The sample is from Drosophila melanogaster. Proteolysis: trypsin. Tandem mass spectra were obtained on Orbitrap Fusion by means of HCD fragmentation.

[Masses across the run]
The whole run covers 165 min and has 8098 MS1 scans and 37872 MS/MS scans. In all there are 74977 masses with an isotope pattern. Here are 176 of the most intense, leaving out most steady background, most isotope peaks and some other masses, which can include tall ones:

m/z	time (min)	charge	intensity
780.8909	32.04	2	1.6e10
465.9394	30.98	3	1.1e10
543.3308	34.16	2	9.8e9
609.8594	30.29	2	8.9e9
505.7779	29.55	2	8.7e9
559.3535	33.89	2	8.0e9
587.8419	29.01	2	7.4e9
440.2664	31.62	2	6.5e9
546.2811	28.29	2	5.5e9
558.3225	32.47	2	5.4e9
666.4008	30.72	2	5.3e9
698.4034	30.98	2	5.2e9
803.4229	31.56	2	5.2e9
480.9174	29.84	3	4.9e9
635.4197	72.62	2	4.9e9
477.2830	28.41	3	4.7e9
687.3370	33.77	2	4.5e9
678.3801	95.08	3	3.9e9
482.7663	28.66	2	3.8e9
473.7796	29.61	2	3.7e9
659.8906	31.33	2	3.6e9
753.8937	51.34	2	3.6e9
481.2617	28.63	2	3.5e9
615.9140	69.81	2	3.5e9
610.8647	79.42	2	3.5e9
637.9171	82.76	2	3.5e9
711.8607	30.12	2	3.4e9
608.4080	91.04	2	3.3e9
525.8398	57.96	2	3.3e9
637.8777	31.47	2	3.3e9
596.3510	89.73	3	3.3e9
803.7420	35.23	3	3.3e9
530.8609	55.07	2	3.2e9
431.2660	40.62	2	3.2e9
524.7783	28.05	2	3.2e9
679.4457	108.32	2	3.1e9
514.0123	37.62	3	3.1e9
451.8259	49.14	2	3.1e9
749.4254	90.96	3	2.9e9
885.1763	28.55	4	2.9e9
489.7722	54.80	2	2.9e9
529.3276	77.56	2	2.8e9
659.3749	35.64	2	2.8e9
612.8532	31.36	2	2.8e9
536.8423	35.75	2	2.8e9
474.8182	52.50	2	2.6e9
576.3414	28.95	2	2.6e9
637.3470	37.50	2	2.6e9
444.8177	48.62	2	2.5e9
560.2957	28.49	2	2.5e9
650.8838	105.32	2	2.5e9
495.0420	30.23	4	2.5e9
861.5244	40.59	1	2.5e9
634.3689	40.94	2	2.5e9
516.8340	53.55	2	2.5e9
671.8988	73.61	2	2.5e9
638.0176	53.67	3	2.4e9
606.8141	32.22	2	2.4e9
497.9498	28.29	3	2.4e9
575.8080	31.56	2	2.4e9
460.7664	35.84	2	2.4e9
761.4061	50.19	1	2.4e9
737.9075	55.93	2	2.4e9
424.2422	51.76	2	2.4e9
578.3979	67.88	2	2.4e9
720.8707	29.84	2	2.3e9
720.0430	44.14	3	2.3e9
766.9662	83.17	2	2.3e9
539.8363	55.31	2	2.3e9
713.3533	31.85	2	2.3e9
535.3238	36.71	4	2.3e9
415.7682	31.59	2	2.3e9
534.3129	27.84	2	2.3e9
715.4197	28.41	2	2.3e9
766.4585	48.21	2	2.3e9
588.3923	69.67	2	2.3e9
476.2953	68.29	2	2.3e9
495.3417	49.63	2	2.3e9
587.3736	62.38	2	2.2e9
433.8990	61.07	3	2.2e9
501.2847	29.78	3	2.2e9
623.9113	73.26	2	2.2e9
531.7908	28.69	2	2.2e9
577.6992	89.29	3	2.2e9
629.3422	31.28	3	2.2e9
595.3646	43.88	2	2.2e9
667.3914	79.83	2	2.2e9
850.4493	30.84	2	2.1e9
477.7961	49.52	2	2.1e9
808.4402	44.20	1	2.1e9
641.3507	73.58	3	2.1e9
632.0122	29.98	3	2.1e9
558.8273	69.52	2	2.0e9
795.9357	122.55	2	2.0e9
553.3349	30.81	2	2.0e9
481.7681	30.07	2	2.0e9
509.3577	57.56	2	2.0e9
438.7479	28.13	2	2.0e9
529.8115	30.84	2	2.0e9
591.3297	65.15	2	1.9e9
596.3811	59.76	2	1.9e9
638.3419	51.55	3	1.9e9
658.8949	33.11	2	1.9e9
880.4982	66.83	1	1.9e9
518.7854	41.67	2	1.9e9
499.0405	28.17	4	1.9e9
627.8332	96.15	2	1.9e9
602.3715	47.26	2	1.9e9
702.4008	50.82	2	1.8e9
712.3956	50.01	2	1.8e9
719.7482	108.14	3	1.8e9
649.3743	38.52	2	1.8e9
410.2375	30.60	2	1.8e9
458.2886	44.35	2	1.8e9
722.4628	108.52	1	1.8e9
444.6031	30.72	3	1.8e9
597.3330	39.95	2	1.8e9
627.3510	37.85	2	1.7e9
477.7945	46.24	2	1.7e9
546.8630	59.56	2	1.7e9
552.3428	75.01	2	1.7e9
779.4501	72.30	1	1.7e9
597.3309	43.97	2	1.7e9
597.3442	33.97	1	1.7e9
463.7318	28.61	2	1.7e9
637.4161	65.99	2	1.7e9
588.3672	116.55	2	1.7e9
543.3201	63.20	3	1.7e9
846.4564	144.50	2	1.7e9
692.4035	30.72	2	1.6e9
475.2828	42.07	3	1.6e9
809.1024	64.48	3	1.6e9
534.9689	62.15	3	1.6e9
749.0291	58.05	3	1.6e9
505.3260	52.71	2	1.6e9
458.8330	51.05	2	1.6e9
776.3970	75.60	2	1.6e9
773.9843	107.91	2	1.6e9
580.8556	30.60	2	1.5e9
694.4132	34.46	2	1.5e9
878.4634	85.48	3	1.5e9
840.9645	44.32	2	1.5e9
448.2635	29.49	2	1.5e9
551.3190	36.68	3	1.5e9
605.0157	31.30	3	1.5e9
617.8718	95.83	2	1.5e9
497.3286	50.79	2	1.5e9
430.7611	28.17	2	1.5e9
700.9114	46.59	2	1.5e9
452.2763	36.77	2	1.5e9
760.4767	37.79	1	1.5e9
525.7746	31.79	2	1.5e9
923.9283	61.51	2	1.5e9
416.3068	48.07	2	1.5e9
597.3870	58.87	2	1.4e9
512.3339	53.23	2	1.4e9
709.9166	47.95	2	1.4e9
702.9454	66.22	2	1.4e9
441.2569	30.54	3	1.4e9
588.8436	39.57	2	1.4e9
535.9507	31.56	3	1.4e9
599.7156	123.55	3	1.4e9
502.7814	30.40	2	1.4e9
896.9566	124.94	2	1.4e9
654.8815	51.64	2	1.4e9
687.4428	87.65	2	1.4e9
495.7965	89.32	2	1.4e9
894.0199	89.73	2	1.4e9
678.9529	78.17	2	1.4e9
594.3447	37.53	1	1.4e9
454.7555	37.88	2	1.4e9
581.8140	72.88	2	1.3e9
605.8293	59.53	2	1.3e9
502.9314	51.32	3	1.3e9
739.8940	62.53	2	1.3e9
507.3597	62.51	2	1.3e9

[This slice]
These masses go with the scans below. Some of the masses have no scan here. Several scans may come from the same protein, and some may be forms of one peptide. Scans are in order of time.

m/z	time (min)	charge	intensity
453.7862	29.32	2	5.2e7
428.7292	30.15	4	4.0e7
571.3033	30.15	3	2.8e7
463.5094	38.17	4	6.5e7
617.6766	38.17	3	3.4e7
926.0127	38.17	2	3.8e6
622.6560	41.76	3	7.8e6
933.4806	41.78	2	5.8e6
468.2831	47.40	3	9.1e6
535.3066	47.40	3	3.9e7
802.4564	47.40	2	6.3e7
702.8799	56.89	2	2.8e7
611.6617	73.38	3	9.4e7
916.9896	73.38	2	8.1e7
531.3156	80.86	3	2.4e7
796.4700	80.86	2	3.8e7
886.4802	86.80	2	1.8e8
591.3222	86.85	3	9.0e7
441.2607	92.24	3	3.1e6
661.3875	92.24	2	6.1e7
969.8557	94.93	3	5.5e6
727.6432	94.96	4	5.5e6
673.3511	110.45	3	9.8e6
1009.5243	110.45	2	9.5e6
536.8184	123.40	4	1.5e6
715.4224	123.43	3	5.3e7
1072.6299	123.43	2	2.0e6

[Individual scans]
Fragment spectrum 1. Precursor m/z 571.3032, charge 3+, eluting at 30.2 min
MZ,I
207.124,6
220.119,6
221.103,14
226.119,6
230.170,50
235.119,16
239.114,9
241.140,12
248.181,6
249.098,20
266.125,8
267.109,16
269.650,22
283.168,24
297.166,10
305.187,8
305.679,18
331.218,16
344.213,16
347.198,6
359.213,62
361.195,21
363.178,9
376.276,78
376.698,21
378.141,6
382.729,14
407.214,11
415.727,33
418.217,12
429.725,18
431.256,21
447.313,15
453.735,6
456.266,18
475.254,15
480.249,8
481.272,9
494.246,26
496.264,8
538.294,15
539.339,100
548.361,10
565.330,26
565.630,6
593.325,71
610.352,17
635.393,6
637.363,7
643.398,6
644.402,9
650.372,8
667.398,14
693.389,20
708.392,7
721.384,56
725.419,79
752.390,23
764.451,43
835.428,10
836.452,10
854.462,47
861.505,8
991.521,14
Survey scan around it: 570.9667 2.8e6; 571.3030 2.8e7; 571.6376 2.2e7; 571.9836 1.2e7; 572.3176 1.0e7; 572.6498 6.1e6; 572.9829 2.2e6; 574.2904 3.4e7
Likeliest peptide: [TMT6plex]-EPHQHEWYK[TMT6plex]
Conf.: very high
Peak assignments: int PH-CO at 207.124, tag ion at 230.170, int PH at 235.119, int HE-CO at 239.114, int HE-H2O at 249.098, int HQ at 266.125, int HE at 267.109, b3^2 at 297.166, a1 at 331.218, b1 at 359.213, b4^2 at 361.195, int PHQ at 363.178, y1 at 376.276, b5^2 at 429.725, b2 at 456.266, b6^2 at 494.246, y5^2 at 496.264, y2 at 539.339, a3 at 565.330, prec-NH3^3 at 565.630, b3 at 593.325, a4 at 693.389, y3-NH3 at 708.392, b4 at 721.384, y3 at 725.419, y4-H2O at 836.452, y4 at 854.462, y5 at 991.521

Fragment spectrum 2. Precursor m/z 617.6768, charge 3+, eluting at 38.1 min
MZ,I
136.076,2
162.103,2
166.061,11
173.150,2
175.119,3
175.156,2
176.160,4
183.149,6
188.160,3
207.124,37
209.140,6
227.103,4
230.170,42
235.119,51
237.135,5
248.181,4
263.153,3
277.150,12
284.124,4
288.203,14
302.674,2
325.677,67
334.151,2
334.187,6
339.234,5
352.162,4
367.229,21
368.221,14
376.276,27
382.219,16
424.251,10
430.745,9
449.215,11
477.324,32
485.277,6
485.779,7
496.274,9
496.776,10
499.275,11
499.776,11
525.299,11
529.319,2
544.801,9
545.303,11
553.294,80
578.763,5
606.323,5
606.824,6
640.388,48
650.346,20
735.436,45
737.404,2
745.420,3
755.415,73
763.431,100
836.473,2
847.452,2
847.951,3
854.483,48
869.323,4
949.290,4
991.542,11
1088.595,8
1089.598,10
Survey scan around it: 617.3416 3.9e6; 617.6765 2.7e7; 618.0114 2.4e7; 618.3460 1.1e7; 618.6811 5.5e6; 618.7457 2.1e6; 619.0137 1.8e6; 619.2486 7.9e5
Likeliest peptide: [TMT6plex]-HGEPLPHVDYTK[TMT6plex]
Conf.: very high
Peak assignments: imm. Y at 136.076, int PH-CO at 207.124, int HV-CO at 209.140, int EP at 227.103, tag ion at 230.170, int PH at 235.119, int HV at 237.135, b3^2 at 277.150, int GEP at 284.124, b4^2 at 325.677, int PHV at 334.187, a1 at 339.234, int HVD at 352.162, b1 at 367.229, y1 at 376.276, b5^2 at 382.219, b2 at 424.251, b6^2 at 430.745, int PHVD at 449.215, y2 at 477.324, y6^2 at 496.274, y6^2 isotope at 496.776, b7^2 at 499.275, b7^2 isotope at 499.776, a3 at 525.299, y7^2 at 544.801, y7^2 isotope at 545.303, b3 at 553.294, b9^2 at 606.323, b9^2 isotope at 606.824, y3 at 640.388, b4 at 650.346, a5 at 735.436, y4-H2O at 737.404, b5-H2O at 745.420, y4 at 755.415, b5 at 763.431, y5-H2O at 836.473, y5 at 854.483, y6 at 991.542, y7 at 1088.595, y7 isotope at 1089.598

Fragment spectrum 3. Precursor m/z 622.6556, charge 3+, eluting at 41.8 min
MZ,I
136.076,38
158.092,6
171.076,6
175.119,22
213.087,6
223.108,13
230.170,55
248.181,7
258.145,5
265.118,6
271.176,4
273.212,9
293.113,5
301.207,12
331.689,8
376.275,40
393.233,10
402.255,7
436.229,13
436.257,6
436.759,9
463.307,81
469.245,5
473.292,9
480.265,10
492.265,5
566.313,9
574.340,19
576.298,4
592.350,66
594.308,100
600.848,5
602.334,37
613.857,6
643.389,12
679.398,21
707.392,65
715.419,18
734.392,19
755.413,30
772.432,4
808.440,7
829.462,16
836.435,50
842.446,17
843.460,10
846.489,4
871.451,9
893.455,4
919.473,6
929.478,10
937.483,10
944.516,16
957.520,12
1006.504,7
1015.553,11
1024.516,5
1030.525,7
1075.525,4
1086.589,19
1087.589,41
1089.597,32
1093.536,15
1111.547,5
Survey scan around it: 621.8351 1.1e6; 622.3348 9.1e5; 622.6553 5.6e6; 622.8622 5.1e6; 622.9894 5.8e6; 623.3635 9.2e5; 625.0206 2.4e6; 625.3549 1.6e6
Likeliest peptide: [TMT6plex]-YSNIETSSYESK[TMT6plex]
Conf.: very high
Peak assignments: imm. Y at 136.076, tag ion at 230.170, int YE-CO at 265.118, int YE at 293.113, y1 at 376.275, b1 at 393.233, y2 at 463.307, b2 at 480.265, a3 at 566.313, y3-H2O at 574.340, b3-H2O at 576.298, y3 at 592.350, b3 at 594.308, a4 at 679.398, b4 at 707.392, y4 at 755.413, a5 at 808.440, b5 at 836.435, y5 at 842.446, b6-H2O at 919.473, y6 at 929.478, b6 at 937.483, b7-H2O at 1006.504, b7 at 1024.516, y7 at 1030.525, b8-H2O at 1093.536, b8 at 1111.547
Probable second peptide in the scan: [TMT6plex]-ATAELNQLR, charge 2, m/z 622.86; its peaks: y1 at 175.119, b2 at 402.255, b3 at 473.292, b4 at 602.334, y5 at 643.389, b5 at 715.419, y6 at 772.432, b6 at 829.462, y8 at 944.516, b7 at 957.520

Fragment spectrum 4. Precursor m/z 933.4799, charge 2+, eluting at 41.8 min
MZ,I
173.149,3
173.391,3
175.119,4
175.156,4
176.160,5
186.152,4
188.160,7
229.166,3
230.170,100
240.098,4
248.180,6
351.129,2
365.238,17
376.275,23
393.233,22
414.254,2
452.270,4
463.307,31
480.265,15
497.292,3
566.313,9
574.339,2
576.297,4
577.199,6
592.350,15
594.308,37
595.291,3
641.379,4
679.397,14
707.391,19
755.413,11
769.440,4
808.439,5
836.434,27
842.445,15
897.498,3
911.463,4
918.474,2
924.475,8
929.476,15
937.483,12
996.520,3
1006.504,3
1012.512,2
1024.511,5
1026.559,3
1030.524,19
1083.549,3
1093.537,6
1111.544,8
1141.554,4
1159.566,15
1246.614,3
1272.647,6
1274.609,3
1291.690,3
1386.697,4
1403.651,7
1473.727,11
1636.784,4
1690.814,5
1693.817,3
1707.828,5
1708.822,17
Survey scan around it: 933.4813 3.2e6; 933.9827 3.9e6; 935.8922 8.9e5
The same neutral mass as scan 3, in a different charge state and at about the same time. The peaks in common include scan 3's b8, y1, y2, y3, y4, y5, y6 and y7.
Likeliest peptide: [TMT6plex]-YSNIETSSYESK[TMT6plex]
Conf.: very high
Peak assignments: tag ion at 230.170, a1 at 365.238, y1 at 376.275, b1 at 393.233, a2 at 452.270, y2 at 463.307, b2 at 480.265, a3 at 566.313, y3-H2O at 574.339, b3-H2O at 576.297, y3 at 592.350, b3 at 594.308, a4 at 679.397, b4 at 707.391, y4 at 755.413, a5 at 808.439, b5 at 836.434, y5 at 842.445, y6-H2O at 911.463, prec-H2O^2 at 924.475, y6 at 929.476, b6 at 937.483, a7 at 996.520, b7-H2O at 1006.504, y7-H2O at 1012.512, b7 at 1024.511, y7 at 1030.524, a8 at 1083.549, b8-H2O at 1093.537, b8 at 1111.544, y8-H2O at 1141.554, y8 at 1159.566, a9 at 1246.614, y9 at 1272.647, b9 at 1274.609, y10 at 1386.697, b10 at 1403.651, y11 at 1473.727

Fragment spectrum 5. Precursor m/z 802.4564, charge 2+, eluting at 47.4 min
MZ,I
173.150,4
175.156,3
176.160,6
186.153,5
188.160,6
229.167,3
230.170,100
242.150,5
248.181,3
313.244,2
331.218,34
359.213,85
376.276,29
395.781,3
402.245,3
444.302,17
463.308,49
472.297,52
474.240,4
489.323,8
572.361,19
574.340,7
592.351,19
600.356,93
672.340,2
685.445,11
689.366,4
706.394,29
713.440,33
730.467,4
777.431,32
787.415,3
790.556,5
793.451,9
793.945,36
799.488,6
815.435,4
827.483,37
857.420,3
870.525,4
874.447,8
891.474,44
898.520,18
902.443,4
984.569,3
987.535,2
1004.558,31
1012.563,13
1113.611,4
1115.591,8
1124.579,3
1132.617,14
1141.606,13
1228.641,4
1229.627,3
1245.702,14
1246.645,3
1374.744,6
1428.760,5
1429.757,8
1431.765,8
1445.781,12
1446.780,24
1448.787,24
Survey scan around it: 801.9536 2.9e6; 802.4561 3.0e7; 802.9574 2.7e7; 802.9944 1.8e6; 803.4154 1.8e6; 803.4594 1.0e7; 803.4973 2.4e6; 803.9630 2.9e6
Likeliest peptide: [TMT6plex]-ELQLNANESK[TMT6plex]
Conf.: very high
Peak assignments: tag ion at 230.170, int LQ at 242.150, a1 at 331.218, b1 at 359.213, y1 at 376.276, a2 at 444.302, y2 at 463.308, b2 at 472.297, a3 at 572.361, y3-H2O at 574.340, y3 at 592.351, b3 at 600.356, a4 at 685.445, y4-NH3 at 689.366, y4 at 706.394, b4 at 713.440, y5 at 777.431, prec-H2O^2 at 793.451, prec-NH3^2 at 793.945, a5 at 799.488, b5 at 827.483, a6 at 870.525, y6-NH3 at 874.447, y6 at 891.474, b6 at 898.520, a7 at 984.569, y7-NH3 at 987.535, y7 at 1004.558, b7 at 1012.563, a8 at 1113.611, y8-NH3 at 1115.591, b8-NH3 at 1124.579, y8 at 1132.617, b8 at 1141.606, b9 at 1228.641, y9 at 1245.702

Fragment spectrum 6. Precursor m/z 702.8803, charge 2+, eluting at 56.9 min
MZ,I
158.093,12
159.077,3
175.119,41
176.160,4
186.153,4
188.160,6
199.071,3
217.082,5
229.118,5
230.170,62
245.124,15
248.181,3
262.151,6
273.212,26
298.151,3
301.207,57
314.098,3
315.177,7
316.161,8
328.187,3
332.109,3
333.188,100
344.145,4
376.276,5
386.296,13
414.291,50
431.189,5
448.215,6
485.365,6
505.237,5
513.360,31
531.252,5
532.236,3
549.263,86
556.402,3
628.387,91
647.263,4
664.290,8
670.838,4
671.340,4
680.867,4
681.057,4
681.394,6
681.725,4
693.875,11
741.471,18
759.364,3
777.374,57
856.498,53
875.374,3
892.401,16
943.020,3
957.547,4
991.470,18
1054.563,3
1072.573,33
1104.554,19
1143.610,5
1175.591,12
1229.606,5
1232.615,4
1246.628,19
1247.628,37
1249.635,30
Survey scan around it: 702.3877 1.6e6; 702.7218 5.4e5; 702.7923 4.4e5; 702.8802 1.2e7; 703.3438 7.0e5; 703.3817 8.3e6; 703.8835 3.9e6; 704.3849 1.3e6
Likeliest peptide: [TMT6plex]-ALVDLDTDASR
Conf.: very high
Peak assignments: y1-NH3 at 158.093, int AS at 159.077, y1 at 175.119, int DT-H2O at 199.071, int DT at 217.082, int DL at 229.118, tag ion at 230.170, y2-NH3 at 245.124, y2 at 262.151, a1 at 273.212, b1 at 301.207, int DTD-H2O at 314.098, y3-H2O at 315.177, y3-NH3 at 316.161, int LVD at 328.187, int DTD at 332.109, y3 at 333.188, int DLD at 344.145, a2 at 386.296, b2 at 414.291, y4-NH3 at 431.189, y4 at 448.215, a3 at 485.365, b3 at 513.360, y5-H2O at 531.252, y5-NH3 at 532.236, y5 at 549.263, b4 at 628.387, y6-NH3 at 647.263, y6 at 664.290, prec-H2O^2 at 693.875, b5 at 741.471, y7-H2O at 759.364, y7 at 777.374, b6 at 856.498, y8-NH3 at 875.374, y8 at 892.401, b7 at 957.547, y9 at 991.470, b8-H2O at 1054.563, b8 at 1072.573, y10 at 1104.554, b9 at 1143.610

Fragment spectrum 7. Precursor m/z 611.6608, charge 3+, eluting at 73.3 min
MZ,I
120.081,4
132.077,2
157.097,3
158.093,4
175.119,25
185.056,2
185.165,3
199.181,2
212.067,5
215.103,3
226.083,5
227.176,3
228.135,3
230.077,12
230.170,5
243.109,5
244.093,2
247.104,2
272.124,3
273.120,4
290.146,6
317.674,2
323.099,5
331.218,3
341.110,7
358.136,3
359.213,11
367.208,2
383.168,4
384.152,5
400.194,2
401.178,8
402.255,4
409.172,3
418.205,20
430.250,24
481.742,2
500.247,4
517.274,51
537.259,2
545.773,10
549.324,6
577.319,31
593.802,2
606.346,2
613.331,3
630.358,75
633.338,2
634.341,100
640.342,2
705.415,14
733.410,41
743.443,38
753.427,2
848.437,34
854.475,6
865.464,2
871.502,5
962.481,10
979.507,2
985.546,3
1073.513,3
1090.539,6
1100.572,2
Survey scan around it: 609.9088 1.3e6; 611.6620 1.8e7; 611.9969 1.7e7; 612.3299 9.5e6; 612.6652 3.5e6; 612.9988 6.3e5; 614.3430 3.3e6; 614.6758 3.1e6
Likeliest peptide: [TMT6plex]-EAFGVDNQLLVQDR
Conf.: very high
Peak assignments: imm. F at 120.081, int GV at 157.097, y1-NH3 at 158.093, y1 at 175.119, int LL-CO at 199.181, int VD at 215.103, int LL at 227.176, int VQ at 228.135, int DN at 230.077, tag ion at 230.170, int NQ at 243.109, int QD at 244.093, int GVD at 272.124, y2-NH3 at 273.120, y2 at 290.146, a1 at 331.218, int DNQ at 358.136, b1 at 359.213, y3-H2O at 400.194, y3-NH3 at 401.178, a2 at 402.255, y3 at 418.205, b2 at 430.250, y4-NH3 at 500.247, y4 at 517.274, a3 at 549.324, b3 at 577.319, a4 at 606.346, y5-NH3 at 613.331, y5 at 630.358, b4 at 634.341, a5 at 705.415, b5 at 733.410, y6 at 743.443, b6 at 848.437, y7-NH3 at 854.475, y7 at 871.502, b7 at 962.481, y8 at 985.546, b8-NH3 at 1073.513, b8 at 1090.539, y9 at 1100.572

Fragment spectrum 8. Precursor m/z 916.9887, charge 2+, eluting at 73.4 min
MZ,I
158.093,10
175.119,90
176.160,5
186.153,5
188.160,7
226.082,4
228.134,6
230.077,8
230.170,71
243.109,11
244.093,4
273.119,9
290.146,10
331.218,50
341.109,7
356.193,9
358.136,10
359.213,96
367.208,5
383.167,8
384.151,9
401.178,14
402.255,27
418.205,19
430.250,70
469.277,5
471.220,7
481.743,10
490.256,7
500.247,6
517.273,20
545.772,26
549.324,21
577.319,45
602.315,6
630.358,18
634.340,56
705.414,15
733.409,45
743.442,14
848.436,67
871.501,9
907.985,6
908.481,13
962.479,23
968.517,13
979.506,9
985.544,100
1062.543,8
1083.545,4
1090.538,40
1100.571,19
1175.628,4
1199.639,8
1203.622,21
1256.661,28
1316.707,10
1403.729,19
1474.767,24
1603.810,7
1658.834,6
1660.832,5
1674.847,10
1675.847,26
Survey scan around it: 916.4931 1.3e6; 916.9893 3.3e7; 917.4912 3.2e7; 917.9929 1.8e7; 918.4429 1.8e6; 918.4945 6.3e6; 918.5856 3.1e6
Same neutral mass as scan 7, at another charge and at about the same time. Shared peaks include scan 7's y2, y3, y4, y5, y6, y7, y8 and y9.
Likeliest peptide: [TMT6plex]-EAFGVDNQLLVQDR
Conf.: very high
Peak assignments: y1-NH3 at 158.093, y1 at 175.119, int VQ at 228.134, int DN at 230.077, tag ion at 230.170, int NQ at 243.109, int QD at 244.093, y2-NH3 at 273.119, y2 at 290.146, a1 at 331.218, int NQL at 356.193, int DNQ at 358.136, b1 at 359.213, y3-NH3 at 401.178, a2 at 402.255, y3 at 418.205, b2 at 430.250, int NQLL at 469.277, int DNQL at 471.220, y4-NH3 at 500.247, y4 at 517.273, a3 at 549.324, b3 at 577.319, y5 at 630.358, b4 at 634.340, a5 at 705.414, b5 at 733.409, y6 at 743.442, b6 at 848.436, y7 at 871.501, prec-H2O^2 at 907.985, prec-NH3^2 at 908.481, b7 at 962.479, y8-NH3 at 968.517, y8 at 985.544, a8 at 1062.543, y9-NH3 at 1083.545, b8 at 1090.538, y9 at 1100.571, a9 at 1175.628, y10 at 1199.639, b9 at 1203.622, y11 at 1256.661, b10 at 1316.707, y12 at 1403.729, y13 at 1474.767

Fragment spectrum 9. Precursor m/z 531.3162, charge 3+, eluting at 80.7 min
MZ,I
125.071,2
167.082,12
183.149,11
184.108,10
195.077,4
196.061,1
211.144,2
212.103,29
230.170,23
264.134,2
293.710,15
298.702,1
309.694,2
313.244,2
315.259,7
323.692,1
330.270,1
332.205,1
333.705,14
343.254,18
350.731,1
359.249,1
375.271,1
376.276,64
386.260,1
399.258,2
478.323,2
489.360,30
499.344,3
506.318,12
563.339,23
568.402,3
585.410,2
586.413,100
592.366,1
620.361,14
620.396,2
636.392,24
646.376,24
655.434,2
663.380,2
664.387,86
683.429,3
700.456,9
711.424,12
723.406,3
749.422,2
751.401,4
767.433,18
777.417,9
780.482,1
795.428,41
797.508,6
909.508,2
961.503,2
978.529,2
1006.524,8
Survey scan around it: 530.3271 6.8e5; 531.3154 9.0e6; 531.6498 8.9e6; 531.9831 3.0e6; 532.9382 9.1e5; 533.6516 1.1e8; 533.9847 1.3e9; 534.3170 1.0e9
Likeliest peptide: [TMT6plex]-LYGTMPNPIK[TMT6plex]
Conf.: very high
Peak assignments: int PI-CO at 183.149, int PN-CO at 184.108, int PI at 211.144, int PN at 212.103, tag ion at 230.170, y3^2 at 293.710, a1 at 315.259, b1 at 343.254, y4^2 at 350.731, y1-NH3 at 359.249, y1 at 376.276, y5^2 at 399.258, a2 at 478.323, y2 at 489.360, b2 at 506.318, b3 at 563.339, y3-H2O at 568.402, y3 at 586.413, a4 at 636.392, b4-H2O at 646.376, b4 at 664.387, y4-NH3 at 683.429, y4 at 700.456, a5 at 767.433, b5-H2O at 777.417, y5-NH3 at 780.482, b5 at 795.428, y5 at 797.508, a7 at 978.529, b7 at 1006.524

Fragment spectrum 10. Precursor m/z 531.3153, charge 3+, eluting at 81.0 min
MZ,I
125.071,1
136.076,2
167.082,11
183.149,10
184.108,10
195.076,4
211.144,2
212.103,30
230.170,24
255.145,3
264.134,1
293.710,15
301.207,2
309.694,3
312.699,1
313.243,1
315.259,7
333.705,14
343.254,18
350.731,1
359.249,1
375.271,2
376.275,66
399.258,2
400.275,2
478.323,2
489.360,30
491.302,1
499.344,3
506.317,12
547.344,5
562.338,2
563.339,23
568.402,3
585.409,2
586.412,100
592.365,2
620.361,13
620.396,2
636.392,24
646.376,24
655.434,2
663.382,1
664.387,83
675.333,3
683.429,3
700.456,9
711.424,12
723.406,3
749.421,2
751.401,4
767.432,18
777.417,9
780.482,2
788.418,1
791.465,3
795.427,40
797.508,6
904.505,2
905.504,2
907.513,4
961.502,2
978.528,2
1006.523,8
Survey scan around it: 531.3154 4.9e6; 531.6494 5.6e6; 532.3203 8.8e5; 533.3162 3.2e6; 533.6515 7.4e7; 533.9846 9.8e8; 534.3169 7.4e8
The same precursor as scan 9 and at about the same time. Shared peaks include scan 9's y1, y2, y3, y3^2, y4, y4^2, y5 and y5^2.
Likeliest peptide: [TMT6plex]-LYGTMPNPIK[TMT6plex]
Conf.: very high
Peak assignments: imm. Y at 136.076, int PI-CO at 183.149, int PN-CO at 184.108, int PI at 211.144, int PN at 212.103, tag ion at 230.170, y3^2 at 293.710, a1 at 315.259, b1 at 343.254, y4^2 at 350.731, y1-NH3 at 359.249, y1 at 376.275, y5^2 at 399.258, a2 at 478.323, y2 at 489.360, b2 at 506.317, b3 at 563.339, y3-H2O at 568.402, y3 at 586.412, a4 at 636.392, b4-H2O at 646.376, b4 at 664.387, y4-NH3 at 683.429, y4 at 700.456, a5 at 767.432, b5-H2O at 777.417, y5-NH3 at 780.482, b5 at 795.427, y5 at 797.508, a7 at 978.528, b7 at 1006.523

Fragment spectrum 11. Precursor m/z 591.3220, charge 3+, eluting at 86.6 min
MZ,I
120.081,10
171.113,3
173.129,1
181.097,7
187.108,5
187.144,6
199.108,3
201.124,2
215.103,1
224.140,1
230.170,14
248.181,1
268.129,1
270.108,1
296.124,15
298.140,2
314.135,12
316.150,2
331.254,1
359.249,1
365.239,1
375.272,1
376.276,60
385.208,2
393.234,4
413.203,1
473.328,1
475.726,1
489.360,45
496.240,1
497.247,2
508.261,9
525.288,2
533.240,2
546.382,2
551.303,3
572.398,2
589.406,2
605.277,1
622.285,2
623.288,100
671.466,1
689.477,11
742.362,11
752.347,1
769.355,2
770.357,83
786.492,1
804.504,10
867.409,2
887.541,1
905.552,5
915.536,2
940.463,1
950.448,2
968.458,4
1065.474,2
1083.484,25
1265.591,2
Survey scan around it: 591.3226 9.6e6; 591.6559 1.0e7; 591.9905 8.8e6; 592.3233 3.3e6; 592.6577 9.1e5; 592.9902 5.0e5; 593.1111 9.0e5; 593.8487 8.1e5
Likeliest peptide: [TMT6plex]-YDDFPTDVTLK[TMT6plex]
Conf.: very high
Peak assignments: imm. F at 120.081, int PT-CO at 171.113, int VT-CO at 173.129, int PT-H2O at 181.097, int DV-CO at 187.108, int PT at 199.108, int VT at 201.124, int DV at 215.103, tag ion at 230.170, int PTD-H2O at 296.124, int TDV-H2O at 298.140, int PTD at 314.135, int TDV at 316.150, y1-NH3 at 359.249, a1 at 365.239, y1 at 376.276, b1 at 393.234, int PTDV at 413.203, y2 at 489.360, b2 at 508.261, y3-H2O at 572.398, b3-H2O at 605.277, b3 at 623.288, y4-H2O at 671.466, y4 at 689.477, a4 at 742.362, b4-H2O at 752.347, b4 at 770.357, y5-H2O at 786.492, y5 at 804.504, b5 at 867.409, y6-H2O at 887.541, y6 at 905.552, a6 at 940.463, b6-H2O at 950.448, b6 at 968.458, b7-H2O at 1065.474, b7 at 1083.484, b9-H2O at 1265.591

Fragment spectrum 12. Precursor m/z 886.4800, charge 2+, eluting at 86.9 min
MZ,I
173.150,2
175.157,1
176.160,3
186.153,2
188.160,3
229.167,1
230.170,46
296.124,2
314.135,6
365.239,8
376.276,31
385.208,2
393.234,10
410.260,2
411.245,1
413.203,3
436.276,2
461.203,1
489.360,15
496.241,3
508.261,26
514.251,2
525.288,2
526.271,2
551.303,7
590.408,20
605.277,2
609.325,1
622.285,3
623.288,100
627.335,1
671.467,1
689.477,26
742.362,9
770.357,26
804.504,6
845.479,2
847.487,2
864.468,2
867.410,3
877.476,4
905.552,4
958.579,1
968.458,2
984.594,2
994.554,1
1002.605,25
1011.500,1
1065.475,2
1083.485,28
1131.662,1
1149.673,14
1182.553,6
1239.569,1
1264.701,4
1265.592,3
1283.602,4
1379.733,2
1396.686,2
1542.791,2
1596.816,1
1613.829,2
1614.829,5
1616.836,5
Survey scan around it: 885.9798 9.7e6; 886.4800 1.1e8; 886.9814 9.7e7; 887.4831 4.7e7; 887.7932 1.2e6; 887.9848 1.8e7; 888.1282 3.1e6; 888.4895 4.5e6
Same neutral mass as scan 11, in a different charge state and at about the same time. Recurring here: scan 11's b5, b6, b7, y1, y2, y4, y5 and y6.
Likeliest peptide: [TMT6plex]-YDDFPTDVTLK[TMT6plex]
Conf.: very high
Peak assignments: tag ion at 230.170, int PTD-H2O at 296.124, int PTD at 314.135, a1 at 365.239, y1 at 376.276, b1 at 393.234, int PTDV at 413.203, int DFPT at 461.203, y2 at 489.360, b2 at 508.261, int PTDVT at 514.251, y3 at 590.408, b3-H2O at 605.277, b3 at 623.288, int PTDVTL at 627.335, y4-H2O at 671.467, y4 at 689.477, a4 at 742.362, b4 at 770.357, y5 at 804.504, b5 at 867.410, prec-H2O^2 at 877.476, y6 at 905.552, b6 at 968.458, y7-H2O at 984.594, y7 at 1002.605, b7-H2O at 1065.475, b7 at 1083.485, y8-H2O at 1131.662, y8 at 1149.673, b8 at 1182.553, y9 at 1264.701, b9-H2O at 1265.592, b9 at 1283.602, y10 at 1379.733, b10 at 1396.686

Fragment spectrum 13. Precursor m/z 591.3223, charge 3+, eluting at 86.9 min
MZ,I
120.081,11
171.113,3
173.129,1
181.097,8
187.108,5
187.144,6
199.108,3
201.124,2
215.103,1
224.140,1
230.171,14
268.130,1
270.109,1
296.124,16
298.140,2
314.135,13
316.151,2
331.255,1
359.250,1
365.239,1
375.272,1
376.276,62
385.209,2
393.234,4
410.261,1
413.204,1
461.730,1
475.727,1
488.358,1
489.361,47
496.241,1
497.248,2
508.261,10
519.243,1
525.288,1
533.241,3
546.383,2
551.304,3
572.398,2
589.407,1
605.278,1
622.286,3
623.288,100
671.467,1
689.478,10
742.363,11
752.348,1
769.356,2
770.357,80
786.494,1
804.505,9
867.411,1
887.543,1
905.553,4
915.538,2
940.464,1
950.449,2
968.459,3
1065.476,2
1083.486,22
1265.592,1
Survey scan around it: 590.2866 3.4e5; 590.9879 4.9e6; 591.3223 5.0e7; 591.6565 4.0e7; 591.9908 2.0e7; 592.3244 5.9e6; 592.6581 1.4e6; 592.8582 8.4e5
Same neutral mass as scan 12, in a different charge state and at about the same time. Recurring here: that scan's b5, b6, b7, y1, y2, y4, y5 and y6.
Likeliest peptide: [TMT6plex]-YDDFPTDVTLK[TMT6plex]
Conf.: very high
Peak assignments: imm. F at 120.081, int PT-CO at 171.113, int VT-CO at 173.129, int PT-H2O at 181.097, int DV-CO at 187.108, int PT at 199.108, int VT at 201.124, int DV at 215.103, tag ion at 230.171, int PTD-H2O at 296.124, int TDV-H2O at 298.140, int PTD at 314.135, int TDV at 316.151, y1-NH3 at 359.250, a1 at 365.239, y1 at 376.276, b1 at 393.234, int PTDV at 413.204, y2 at 489.361, b2 at 508.261, y3-H2O at 572.398, b3-H2O at 605.278, b3 at 623.288, y4-H2O at 671.467, y4 at 689.478, a4 at 742.363, b4-H2O at 752.348, b4 at 770.357, y5-H2O at 786.494, y5 at 804.505, b5 at 867.411, y6-H2O at 887.543, y6 at 905.553, a6 at 940.464, b6-H2O at 950.449, b6 at 968.459, b7-H2O at 1065.476, b7 at 1083.486, b9-H2O at 1265.592

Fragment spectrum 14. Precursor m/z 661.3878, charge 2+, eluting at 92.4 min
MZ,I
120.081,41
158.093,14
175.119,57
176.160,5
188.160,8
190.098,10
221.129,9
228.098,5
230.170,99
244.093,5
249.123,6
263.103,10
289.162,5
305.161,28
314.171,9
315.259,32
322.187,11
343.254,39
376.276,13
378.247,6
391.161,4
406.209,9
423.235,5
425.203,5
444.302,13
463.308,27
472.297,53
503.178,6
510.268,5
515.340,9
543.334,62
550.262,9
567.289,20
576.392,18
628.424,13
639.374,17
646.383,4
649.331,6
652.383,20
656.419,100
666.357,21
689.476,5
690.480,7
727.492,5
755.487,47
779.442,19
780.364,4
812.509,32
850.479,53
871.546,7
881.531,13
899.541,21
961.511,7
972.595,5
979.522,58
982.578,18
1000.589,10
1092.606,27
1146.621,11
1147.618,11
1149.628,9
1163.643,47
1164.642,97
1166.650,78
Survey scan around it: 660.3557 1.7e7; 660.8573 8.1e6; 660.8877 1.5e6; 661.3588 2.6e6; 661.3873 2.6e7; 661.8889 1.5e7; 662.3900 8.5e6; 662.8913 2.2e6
Likeliest peptide: [TMT6plex]-LEALVGSTFR
Conf.: very high
Peak assignments: imm. F at 120.081, y1-NH3 at 158.093, y1 at 175.119, int TF-CO at 221.129, tag ion at 230.170, int TF at 249.123, y2-NH3 at 305.161, int EAL at 314.171, a1 at 315.259, y2 at 322.187, b1 at 343.254, y3-NH3 at 406.209, y3 at 423.235, a2 at 444.302, b2 at 472.297, y4 at 510.268, a3 at 515.340, b3 at 543.334, y5-NH3 at 550.262, y5 at 567.289, a4 at 628.424, y6-NH3 at 649.331, prec-H2O^2 at 652.383, b4 at 656.419, y6 at 666.357, a5 at 727.492, b5 at 755.487, y7 at 779.442, b6 at 812.509, y8 at 850.479, a7 at 871.546, b7-H2O at 881.531, b7 at 899.541, y9-H2O at 961.511, a8 at 972.595, y9 at 979.522, b8-H2O at 982.578, b8 at 1000.589

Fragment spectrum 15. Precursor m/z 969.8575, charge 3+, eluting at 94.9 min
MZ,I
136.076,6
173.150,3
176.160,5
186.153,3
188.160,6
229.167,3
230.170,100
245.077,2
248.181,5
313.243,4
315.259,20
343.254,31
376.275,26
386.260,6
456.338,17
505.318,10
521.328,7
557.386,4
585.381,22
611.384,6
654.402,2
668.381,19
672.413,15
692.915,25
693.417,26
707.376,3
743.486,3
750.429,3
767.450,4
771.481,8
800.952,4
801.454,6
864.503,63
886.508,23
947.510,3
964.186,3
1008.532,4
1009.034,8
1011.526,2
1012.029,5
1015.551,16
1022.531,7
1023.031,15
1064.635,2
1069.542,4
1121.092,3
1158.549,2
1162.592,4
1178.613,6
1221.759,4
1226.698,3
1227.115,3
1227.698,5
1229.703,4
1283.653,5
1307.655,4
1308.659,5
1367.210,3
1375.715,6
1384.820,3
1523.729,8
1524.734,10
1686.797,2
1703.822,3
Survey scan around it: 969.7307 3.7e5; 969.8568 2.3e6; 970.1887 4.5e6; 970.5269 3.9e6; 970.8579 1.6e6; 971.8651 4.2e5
Likeliest peptide: [TMT6plex]-ILESVDEYETDYK[TMT6plex]PVYEK[TMT6plex]
Conf.: very high
Peak assignments: imm. Y at 136.076, tag ion at 230.170, int DE at 245.077, a1 at 315.259, b1 at 343.254, y1 at 376.275, b2 at 456.338, y2 at 505.318, int YK[TMT6plex] at 521.328, a3 at 557.386, b3 at 585.381, y6^2 at 611.384, b4-H2O at 654.402, y3 at 668.381, b4 at 672.413, y7^2 at 692.915, y7^2 isotope at 693.417, a5 at 743.486, y8^2 at 750.429, y4 at 767.450, b5 at 771.481, y9^2 at 800.952, y9^2 isotope at 801.454, y5 at 864.503, b6 at 886.508, prec-NH3^3 at 964.186, y12^2 at 1011.526, y12^2 isotope at 1012.029, b7 at 1015.551, b13^2 at 1022.531, b13^2 isotope at 1023.031, b8 at 1178.613, y6 at 1221.759, b9 at 1307.655, b9 isotope at 1308.659, y7 at 1384.820, b11 at 1523.729, b11 isotope at 1524.734, b12 at 1686.797

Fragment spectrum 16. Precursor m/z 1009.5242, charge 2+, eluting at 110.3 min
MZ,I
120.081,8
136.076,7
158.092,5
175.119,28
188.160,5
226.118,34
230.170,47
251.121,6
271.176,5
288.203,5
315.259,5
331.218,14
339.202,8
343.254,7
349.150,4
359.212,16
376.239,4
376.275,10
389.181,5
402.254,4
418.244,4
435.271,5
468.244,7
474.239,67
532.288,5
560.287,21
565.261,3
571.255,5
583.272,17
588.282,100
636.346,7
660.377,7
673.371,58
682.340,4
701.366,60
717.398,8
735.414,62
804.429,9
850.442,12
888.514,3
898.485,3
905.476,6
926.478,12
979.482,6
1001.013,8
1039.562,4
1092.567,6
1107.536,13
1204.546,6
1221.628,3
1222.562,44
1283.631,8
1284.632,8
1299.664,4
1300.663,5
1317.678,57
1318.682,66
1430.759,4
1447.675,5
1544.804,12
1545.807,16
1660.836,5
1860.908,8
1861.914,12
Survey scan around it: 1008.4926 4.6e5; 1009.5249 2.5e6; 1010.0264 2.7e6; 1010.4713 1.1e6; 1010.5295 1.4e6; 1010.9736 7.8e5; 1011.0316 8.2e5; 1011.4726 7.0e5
Likeliest peptide: [TMT6plex]-EDNIPQLEDVSNFLR
Conf.: very high
Peak assignments: imm. F at 120.081, y1-NH3 at 158.092, y1 at 175.119, int PQ at 226.118, tag ion at 230.170, y2-NH3 at 271.176, y2 at 288.203, a1 at 331.218, int IPQ at 339.202, int SNF at 349.150, b1 at 359.212, y3-NH3 at 418.244, y3 at 435.271, int PQLE at 468.244, b2 at 474.239, y4-NH3 at 532.288, a3 at 560.287, b3-NH3 at 571.255, int PQLED at 583.272, b3 at 588.282, y5 at 636.346, a4 at 673.371, int PQLEDV at 682.340, b4 at 701.366, y6-H2O at 717.398, y6 at 735.414, y7 at 850.442, a6 at 898.485, b6 at 926.478, y8 at 979.482, prec-NH3^2 at 1001.013, b7 at 1039.562, y9 at 1092.567, b9 at 1283.631, b9 isotope at 1284.632, y11-H2O at 1299.664, y11-NH3 at 1300.663, y11 at 1317.678, y11 isotope at 1318.682, y12 at 1430.759, y13 at 1544.804, y13 isotope at 1545.807

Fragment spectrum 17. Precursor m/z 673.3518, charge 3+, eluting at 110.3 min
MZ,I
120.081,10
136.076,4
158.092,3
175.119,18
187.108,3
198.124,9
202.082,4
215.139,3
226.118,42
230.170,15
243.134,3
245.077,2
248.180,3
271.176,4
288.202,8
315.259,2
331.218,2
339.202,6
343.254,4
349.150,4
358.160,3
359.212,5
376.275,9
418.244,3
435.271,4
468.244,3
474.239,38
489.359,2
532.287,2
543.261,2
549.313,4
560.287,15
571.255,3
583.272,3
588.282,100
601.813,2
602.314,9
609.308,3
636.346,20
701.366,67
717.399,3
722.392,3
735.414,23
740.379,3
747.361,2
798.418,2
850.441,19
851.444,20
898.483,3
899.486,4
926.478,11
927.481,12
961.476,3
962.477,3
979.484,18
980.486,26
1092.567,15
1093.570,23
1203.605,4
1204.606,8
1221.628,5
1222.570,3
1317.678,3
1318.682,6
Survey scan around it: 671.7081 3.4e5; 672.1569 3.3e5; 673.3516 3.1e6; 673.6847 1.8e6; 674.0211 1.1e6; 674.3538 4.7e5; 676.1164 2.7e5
Same neutral mass as scan 16, at another charge and at about the same time. The peaks in common include scan 16's y2, y3, y5, y6, y7, y8, y9 and y11.
Likeliest peptide: [TMT6plex]-EDNIPQLEDVSNFLR
Conf.: very high
Peak assignments: imm. F at 120.081, y1-NH3 at 158.092, y1 at 175.119, int VS at 187.108, int PQ-CO at 198.124, int SN at 202.082, int LE-CO at 215.139, int PQ at 226.118, tag ion at 230.170, int LE at 243.134, int ED at 245.077, y2-NH3 at 271.176, y2 at 288.202, a1 at 331.218, int IPQ at 339.202, int SNF at 349.150, int LED at 358.160, b1 at 359.212, y3-NH3 at 418.244, y3 at 435.271, int PQLE at 468.244, b2 at 474.239, y4-NH3 at 532.287, y4 at 549.313, a3 at 560.287, b3-NH3 at 571.255, int PQLED at 583.272, b3 at 588.282, y10-H2O^2 at 601.813, y5 at 636.346, b4 at 701.366, y6-H2O at 717.399, y6 at 735.414, b5 at 798.418, y7 at 850.441, y7 isotope at 851.444, a6 at 898.483, b6 at 926.478, b6 isotope at 927.481, y8-H2O at 961.476, y8 at 979.484, y9 at 1092.567, y10-NH3 at 1203.605, y11 at 1317.678

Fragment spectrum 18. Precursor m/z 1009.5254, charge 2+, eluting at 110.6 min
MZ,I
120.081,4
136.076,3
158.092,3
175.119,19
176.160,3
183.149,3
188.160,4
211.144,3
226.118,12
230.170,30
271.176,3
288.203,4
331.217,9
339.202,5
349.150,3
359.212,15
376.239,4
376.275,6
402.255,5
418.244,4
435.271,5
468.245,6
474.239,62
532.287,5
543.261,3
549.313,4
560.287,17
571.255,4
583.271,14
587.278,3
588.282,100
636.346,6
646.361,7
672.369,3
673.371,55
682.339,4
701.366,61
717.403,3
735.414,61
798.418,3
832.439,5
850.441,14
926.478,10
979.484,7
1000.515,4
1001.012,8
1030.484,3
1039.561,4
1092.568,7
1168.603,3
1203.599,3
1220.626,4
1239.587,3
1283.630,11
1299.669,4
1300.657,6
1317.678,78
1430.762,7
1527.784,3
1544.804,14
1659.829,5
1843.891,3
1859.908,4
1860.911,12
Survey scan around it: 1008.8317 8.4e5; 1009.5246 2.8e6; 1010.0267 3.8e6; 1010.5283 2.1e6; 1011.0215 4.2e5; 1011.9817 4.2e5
The same precursor as scan 16 and at about the same time. Shared peaks include scan 16's y5, y6, y7, y8, y9, y11, y12 and y13.
Likeliest peptide: [TMT6plex]-EDNIPQLEDVSNFLR
Conf.: very high
Peak assignments: imm. F at 120.081, y1-NH3 at 158.092, y1 at 175.119, int IP-CO at 183.149, int IP at 211.144, int PQ at 226.118, tag ion at 230.170, y2-NH3 at 271.176, y2 at 288.203, a1 at 331.217, int IPQ at 339.202, int SNF at 349.150, b1 at 359.212, y3-NH3 at 418.244, y3 at 435.271, int PQLE at 468.245, b2 at 474.239, y4-NH3 at 532.287, y4 at 549.313, a3 at 560.287, b3-NH3 at 571.255, int PQLED at 583.271, b3 at 588.282, y5 at 636.346, a4 at 673.371, int PQLEDV at 682.339, b4 at 701.366, y6-H2O at 717.403, y6 at 735.414, b5 at 798.418, y7 at 850.441, b6 at 926.478, y8 at 979.484, prec-H2O^2 at 1000.515, prec-NH3^2 at 1001.012, b7 at 1039.561, y9 at 1092.568, b8 at 1168.603, y10-NH3 at 1203.599, y10 at 1220.626, b9 at 1283.630, y11-H2O at 1299.669, y11-NH3 at 1300.657, y11 at 1317.678, y12 at 1430.762, y13-NH3 at 1527.784, y13 at 1544.804, y14 at 1659.829

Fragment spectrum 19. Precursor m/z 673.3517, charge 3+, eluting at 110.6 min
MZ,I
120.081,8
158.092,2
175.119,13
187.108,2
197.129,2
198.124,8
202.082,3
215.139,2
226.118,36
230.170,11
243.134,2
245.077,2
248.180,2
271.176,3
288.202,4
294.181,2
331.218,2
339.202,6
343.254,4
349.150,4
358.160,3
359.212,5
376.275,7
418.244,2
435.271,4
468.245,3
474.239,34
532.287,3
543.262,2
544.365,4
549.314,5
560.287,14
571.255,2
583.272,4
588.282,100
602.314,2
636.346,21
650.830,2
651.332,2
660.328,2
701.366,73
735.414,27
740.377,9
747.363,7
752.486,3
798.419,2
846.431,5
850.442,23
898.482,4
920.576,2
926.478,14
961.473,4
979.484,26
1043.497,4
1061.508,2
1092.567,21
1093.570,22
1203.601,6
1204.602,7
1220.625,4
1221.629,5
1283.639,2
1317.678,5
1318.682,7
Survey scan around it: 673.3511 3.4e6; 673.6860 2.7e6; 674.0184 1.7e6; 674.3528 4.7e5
The same precursor as scan 17 and at about the same time. The peaks in common include scan 17's y3, y4, y5, y6, y7, y8, y9 and y11.
Likeliest peptide: [TMT6plex]-EDNIPQLEDVSNFLR
Conf.: very high
Peak assignments: imm. F at 120.081, y1-NH3 at 158.092, y1 at 175.119, int VS at 187.108, int PQ-CO at 198.124, int SN at 202.082, int LE-CO at 215.139, int PQ at 226.118, tag ion at 230.170, int LE at 243.134, int ED at 245.077, y2-NH3 at 271.176, y2 at 288.202, a1 at 331.218, int IPQ at 339.202, int SNF at 349.150, int LED at 358.160, b1 at 359.212, y3-NH3 at 418.244, y3 at 435.271, int PQLE at 468.245, b2 at 474.239, y4-NH3 at 532.287, y4 at 549.314, a3 at 560.287, b3-NH3 at 571.255, int PQLED at 583.272, b3 at 588.282, y5 at 636.346, y11-NH3^2 at 650.830, y11-NH3^2 isotope at 651.332, b4 at 701.366, y6 at 735.414, b5 at 798.419, y7 at 850.442, a6 at 898.482, b6 at 926.478, y8-H2O at 961.473, y8 at 979.484, y9 at 1092.567, y9 isotope at 1093.570, y10-NH3 at 1203.601, y10-NH3 isotope at 1204.602, y10 at 1220.625, y10 isotope at 1221.629, b9 at 1283.639, y11 at 1317.678, y11 isotope at 1318.682

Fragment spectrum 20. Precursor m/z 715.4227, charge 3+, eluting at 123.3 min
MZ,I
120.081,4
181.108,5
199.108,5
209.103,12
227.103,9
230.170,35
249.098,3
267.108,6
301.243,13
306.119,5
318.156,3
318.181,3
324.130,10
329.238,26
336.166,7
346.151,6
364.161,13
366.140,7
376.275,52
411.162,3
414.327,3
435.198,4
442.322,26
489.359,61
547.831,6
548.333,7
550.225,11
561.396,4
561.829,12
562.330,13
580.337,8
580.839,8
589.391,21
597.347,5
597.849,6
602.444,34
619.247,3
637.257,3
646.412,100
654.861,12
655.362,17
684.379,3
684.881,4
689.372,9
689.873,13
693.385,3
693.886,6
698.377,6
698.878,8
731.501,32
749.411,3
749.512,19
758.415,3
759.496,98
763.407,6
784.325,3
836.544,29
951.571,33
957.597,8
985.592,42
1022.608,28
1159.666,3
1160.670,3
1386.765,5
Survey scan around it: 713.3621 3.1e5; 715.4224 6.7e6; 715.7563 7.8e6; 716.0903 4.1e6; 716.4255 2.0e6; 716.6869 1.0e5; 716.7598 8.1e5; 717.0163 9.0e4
Likeliest peptide: [TMT6plex]-VLFGIPEHADSFILK[TMT6plex]
Conf.: very high
Peak assignments: imm. F at 120.081, int HA-CO at 181.108, int PE-CO at 199.108, int HA at 209.103, int PE at 227.103, tag ion at 230.170, int EH-H2O at 249.098, int EH at 267.108, a1 at 301.243, int LFG at 318.181, int HAD at 324.130, b1 at 329.238, int PEH-H2O at 346.151, int PEH at 364.161, y1 at 376.275, int HADS at 411.162, a2 at 414.327, int PEHA at 435.198, b2 at 442.322, y2 at 489.359, int PEHAD at 550.225, a3 at 561.396, b8^2 at 561.829, b8^2 isotope at 562.330, y8^2 at 580.337, y8^2 isotope at 580.839, b3 at 589.391, b9^2 at 597.347, b9^2 isotope at 597.849, y3 at 602.444, int PEHADS at 637.257, b4 at 646.412, b10^2 at 654.861, b10^2 isotope at 655.362, y10-H2O^2 at 684.379, y10-H2O^2 isotope at 684.881, b11-H2O^2 at 689.372, b11-H2O^2 isotope at 689.873, y10^2 at 693.385, b11^2 at 698.377, b11^2 isotope at 698.878, y4-H2O at 731.501, y4 at 749.512, b5 at 759.496, y5 at 836.544, y6 at 951.571, a7 at 957.597, b7 at 985.592, y7 at 1022.608, y8 at 1159.666, y8 isotope at 1160.670

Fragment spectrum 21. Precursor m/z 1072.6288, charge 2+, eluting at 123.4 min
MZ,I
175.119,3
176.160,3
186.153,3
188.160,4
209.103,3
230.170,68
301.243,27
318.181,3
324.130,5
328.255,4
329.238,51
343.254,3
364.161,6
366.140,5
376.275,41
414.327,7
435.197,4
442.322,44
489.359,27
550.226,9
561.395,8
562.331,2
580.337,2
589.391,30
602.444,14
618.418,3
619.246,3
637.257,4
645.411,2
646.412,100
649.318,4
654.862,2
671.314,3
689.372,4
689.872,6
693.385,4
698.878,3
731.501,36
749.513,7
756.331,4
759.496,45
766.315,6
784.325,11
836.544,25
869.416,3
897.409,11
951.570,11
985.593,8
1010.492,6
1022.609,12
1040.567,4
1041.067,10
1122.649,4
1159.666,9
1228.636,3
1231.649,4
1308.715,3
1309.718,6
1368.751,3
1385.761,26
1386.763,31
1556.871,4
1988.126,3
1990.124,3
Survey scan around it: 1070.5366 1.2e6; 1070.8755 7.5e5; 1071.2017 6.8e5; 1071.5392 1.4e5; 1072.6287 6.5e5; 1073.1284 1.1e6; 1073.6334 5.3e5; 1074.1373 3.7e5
Same neutral mass as scan 20, at another charge and at about the same time. The peaks in common include scan 20's y3, y4, y5, y6, y7, y8, y8^2 and y10^2.
Likeliest peptide: [TMT6plex]-VLFGIPEHADSFILK[TMT6plex]
Conf.: very high
Peak assignments: int HA at 209.103, tag ion at 230.170, a1 at 301.243, int LFG at 318.181, int HAD at 324.130, b1 at 329.238, int PEH at 364.161, y1 at 376.275, a2 at 414.327, int PEHA at 435.197, b2 at 442.322, y2 at 489.359, int PEHAD at 550.226, a3 at 561.395, y8^2 at 580.337, b3 at 589.391, y3 at 602.444, a4 at 618.418, int PEHADS at 637.257, b4 at 646.412, b10^2 at 654.862, b11-H2O^2 at 689.372, b11-H2O^2 isotope at 689.872, y10^2 at 693.385, y4-H2O at 731.501, y4 at 749.513, b5 at 759.496, y5 at 836.544, y6 at 951.570, b7 at 985.593, y7 at 1022.609, b8 at 1122.649, y8 at 1159.666, b10 at 1308.715, y10 at 1385.761, y10 isotope at 1386.763

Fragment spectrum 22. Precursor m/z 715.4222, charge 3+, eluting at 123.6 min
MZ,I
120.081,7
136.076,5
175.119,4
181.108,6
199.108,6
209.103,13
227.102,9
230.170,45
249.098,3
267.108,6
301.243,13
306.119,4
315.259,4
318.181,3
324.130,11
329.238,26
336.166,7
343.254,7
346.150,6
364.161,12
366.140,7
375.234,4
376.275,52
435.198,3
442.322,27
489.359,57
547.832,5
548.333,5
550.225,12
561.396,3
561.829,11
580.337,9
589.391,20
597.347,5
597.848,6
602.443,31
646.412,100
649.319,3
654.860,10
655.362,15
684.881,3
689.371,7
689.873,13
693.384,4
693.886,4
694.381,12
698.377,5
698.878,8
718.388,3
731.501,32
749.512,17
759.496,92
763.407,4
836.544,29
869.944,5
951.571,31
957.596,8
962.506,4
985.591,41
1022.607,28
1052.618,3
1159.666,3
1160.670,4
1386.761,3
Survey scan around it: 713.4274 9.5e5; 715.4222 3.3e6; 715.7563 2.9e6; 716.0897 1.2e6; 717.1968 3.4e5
Same precursor as scan 20 and at about the same time. Shared peaks include that scan's y3, y4, y5, y6, y7, y8, y8^2 and y10^2.
Likeliest peptide: [TMT6plex]-VLFGIPEHADSFILK[TMT6plex]
Conf.: very high
Peak assignments: imm. F at 120.081, int HA-CO at 181.108, int PE-CO at 199.108, int HA at 209.103, int PE at 227.102, tag ion at 230.170, int EH-H2O at 249.098, int EH at 267.108, a1 at 301.243, int LFG at 318.181, int HAD at 324.130, b1 at 329.238, int PEH-H2O at 346.150, int PEH at 364.161, y1 at 376.275, int PEHA at 435.198, b2 at 442.322, y2 at 489.359, int PEHAD at 550.225, a3 at 561.396, b8^2 at 561.829, y8^2 at 580.337, b3 at 589.391, b9^2 at 597.347, b9^2 isotope at 597.848, y3 at 602.443, b4 at 646.412, b10^2 at 654.860, b10^2 isotope at 655.362, b11-H2O^2 at 689.371, y10^2 at 693.384, y10^2 isotope at 693.886, b11^2 at 698.377, b11^2 isotope at 698.878, y4-H2O at 731.501, y4 at 749.512, b5 at 759.496, y5 at 836.544, y6 at 951.571, a7 at 957.596, b7 at 985.591, y7 at 1022.607, y8 at 1159.666, y8 isotope at 1160.670

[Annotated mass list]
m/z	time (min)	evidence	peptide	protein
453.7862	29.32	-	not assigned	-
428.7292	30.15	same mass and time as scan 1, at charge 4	[TMT6plex]-EPHQHEWYK[TMT6plex]	CAP
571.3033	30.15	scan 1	[TMT6plex]-EPHQHEWYK[TMT6plex]	CAP
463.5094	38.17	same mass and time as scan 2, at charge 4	[TMT6plex]-HGEPLPHVDYTK[TMT6plex]	Hn
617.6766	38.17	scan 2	[TMT6plex]-HGEPLPHVDYTK[TMT6plex]	Hn
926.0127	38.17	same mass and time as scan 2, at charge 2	[TMT6plex]-HGEPLPHVDYTK[TMT6plex]	Hn
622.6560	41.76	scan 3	[TMT6plex]-YSNIETSSYESK[TMT6plex]	CAP
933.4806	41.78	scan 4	[TMT6plex]-YSNIETSSYESK[TMT6plex]	CAP
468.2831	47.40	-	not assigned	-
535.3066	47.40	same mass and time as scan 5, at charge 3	[TMT6plex]-ELQLNANESK[TMT6plex]	CAP
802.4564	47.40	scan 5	[TMT6plex]-ELQLNANESK[TMT6plex]	CAP
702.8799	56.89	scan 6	[TMT6plex]-ALVDLDTDASR	CAP
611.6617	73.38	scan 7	[TMT6plex]-EAFGVDNQLLVQDR	GCS2alpha
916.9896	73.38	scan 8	[TMT6plex]-EAFGVDNQLLVQDR	GCS2alpha
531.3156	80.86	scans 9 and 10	[TMT6plex]-LYGTMPNPIK[TMT6plex]	CAP
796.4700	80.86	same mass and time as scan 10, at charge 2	[TMT6plex]-LYGTMPNPIK[TMT6plex]	CAP
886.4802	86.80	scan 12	[TMT6plex]-YDDFPTDVTLK[TMT6plex]	CAP
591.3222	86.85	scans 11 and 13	[TMT6plex]-YDDFPTDVTLK[TMT6plex]	CAP
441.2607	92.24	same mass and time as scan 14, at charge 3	[TMT6plex]-LEALVGSTFR	GCS2alpha
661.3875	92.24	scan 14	[TMT6plex]-LEALVGSTFR	GCS2alpha
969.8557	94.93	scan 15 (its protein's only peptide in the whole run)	[TMT6plex]-ILESVDEYETDYK[TMT6plex]PVYEK[TMT6plex]	GPN-loop GTPase (Q9V3R3) (rests on one peptide)
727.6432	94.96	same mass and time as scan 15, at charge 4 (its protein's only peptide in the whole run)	[TMT6plex]-ILESVDEYETDYK[TMT6plex]PVYEK[TMT6plex]	GPN-loop GTPase (Q9V3R3) (rests on one peptide)
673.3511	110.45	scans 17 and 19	[TMT6plex]-EDNIPQLEDVSNFLR	Hn
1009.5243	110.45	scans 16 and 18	[TMT6plex]-EDNIPQLEDVSNFLR	Hn
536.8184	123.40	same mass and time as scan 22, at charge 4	[TMT6plex]-VLFGIPEHADSFILK[TMT6plex]	GCS2alpha
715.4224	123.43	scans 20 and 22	[TMT6plex]-VLFGIPEHADSFILK[TMT6plex]	GCS2alpha
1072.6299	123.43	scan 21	[TMT6plex]-VLFGIPEHADSFILK[TMT6plex]	GCS2alpha

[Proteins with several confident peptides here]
- Scans 1, 3, 4, 5, 6, 9, 10, 11, 12 and 13: 6 peptides of CAP, isoform AC (CAP, A0A6M3QH40). These scans cover residues 663-673, 974-983, 1205-1216, 1981-1989, 2065-2074 and 2297-2307 of its 2568 residues.
- Scans 2, 16, 17, 18 and 19: 2 peptides of Protein henna (Hn, P17276). These scans cover residues 169-180 and 220-234 of its 452 residues.
- Scans 7, 8, 14, 20, 21 and 22: 3 peptides of Glucosidase II subunit alpha (GCS2alpha, Q7KMM4). These scans cover residues 79-88, 235-249 and 715-728 of its 924 residues.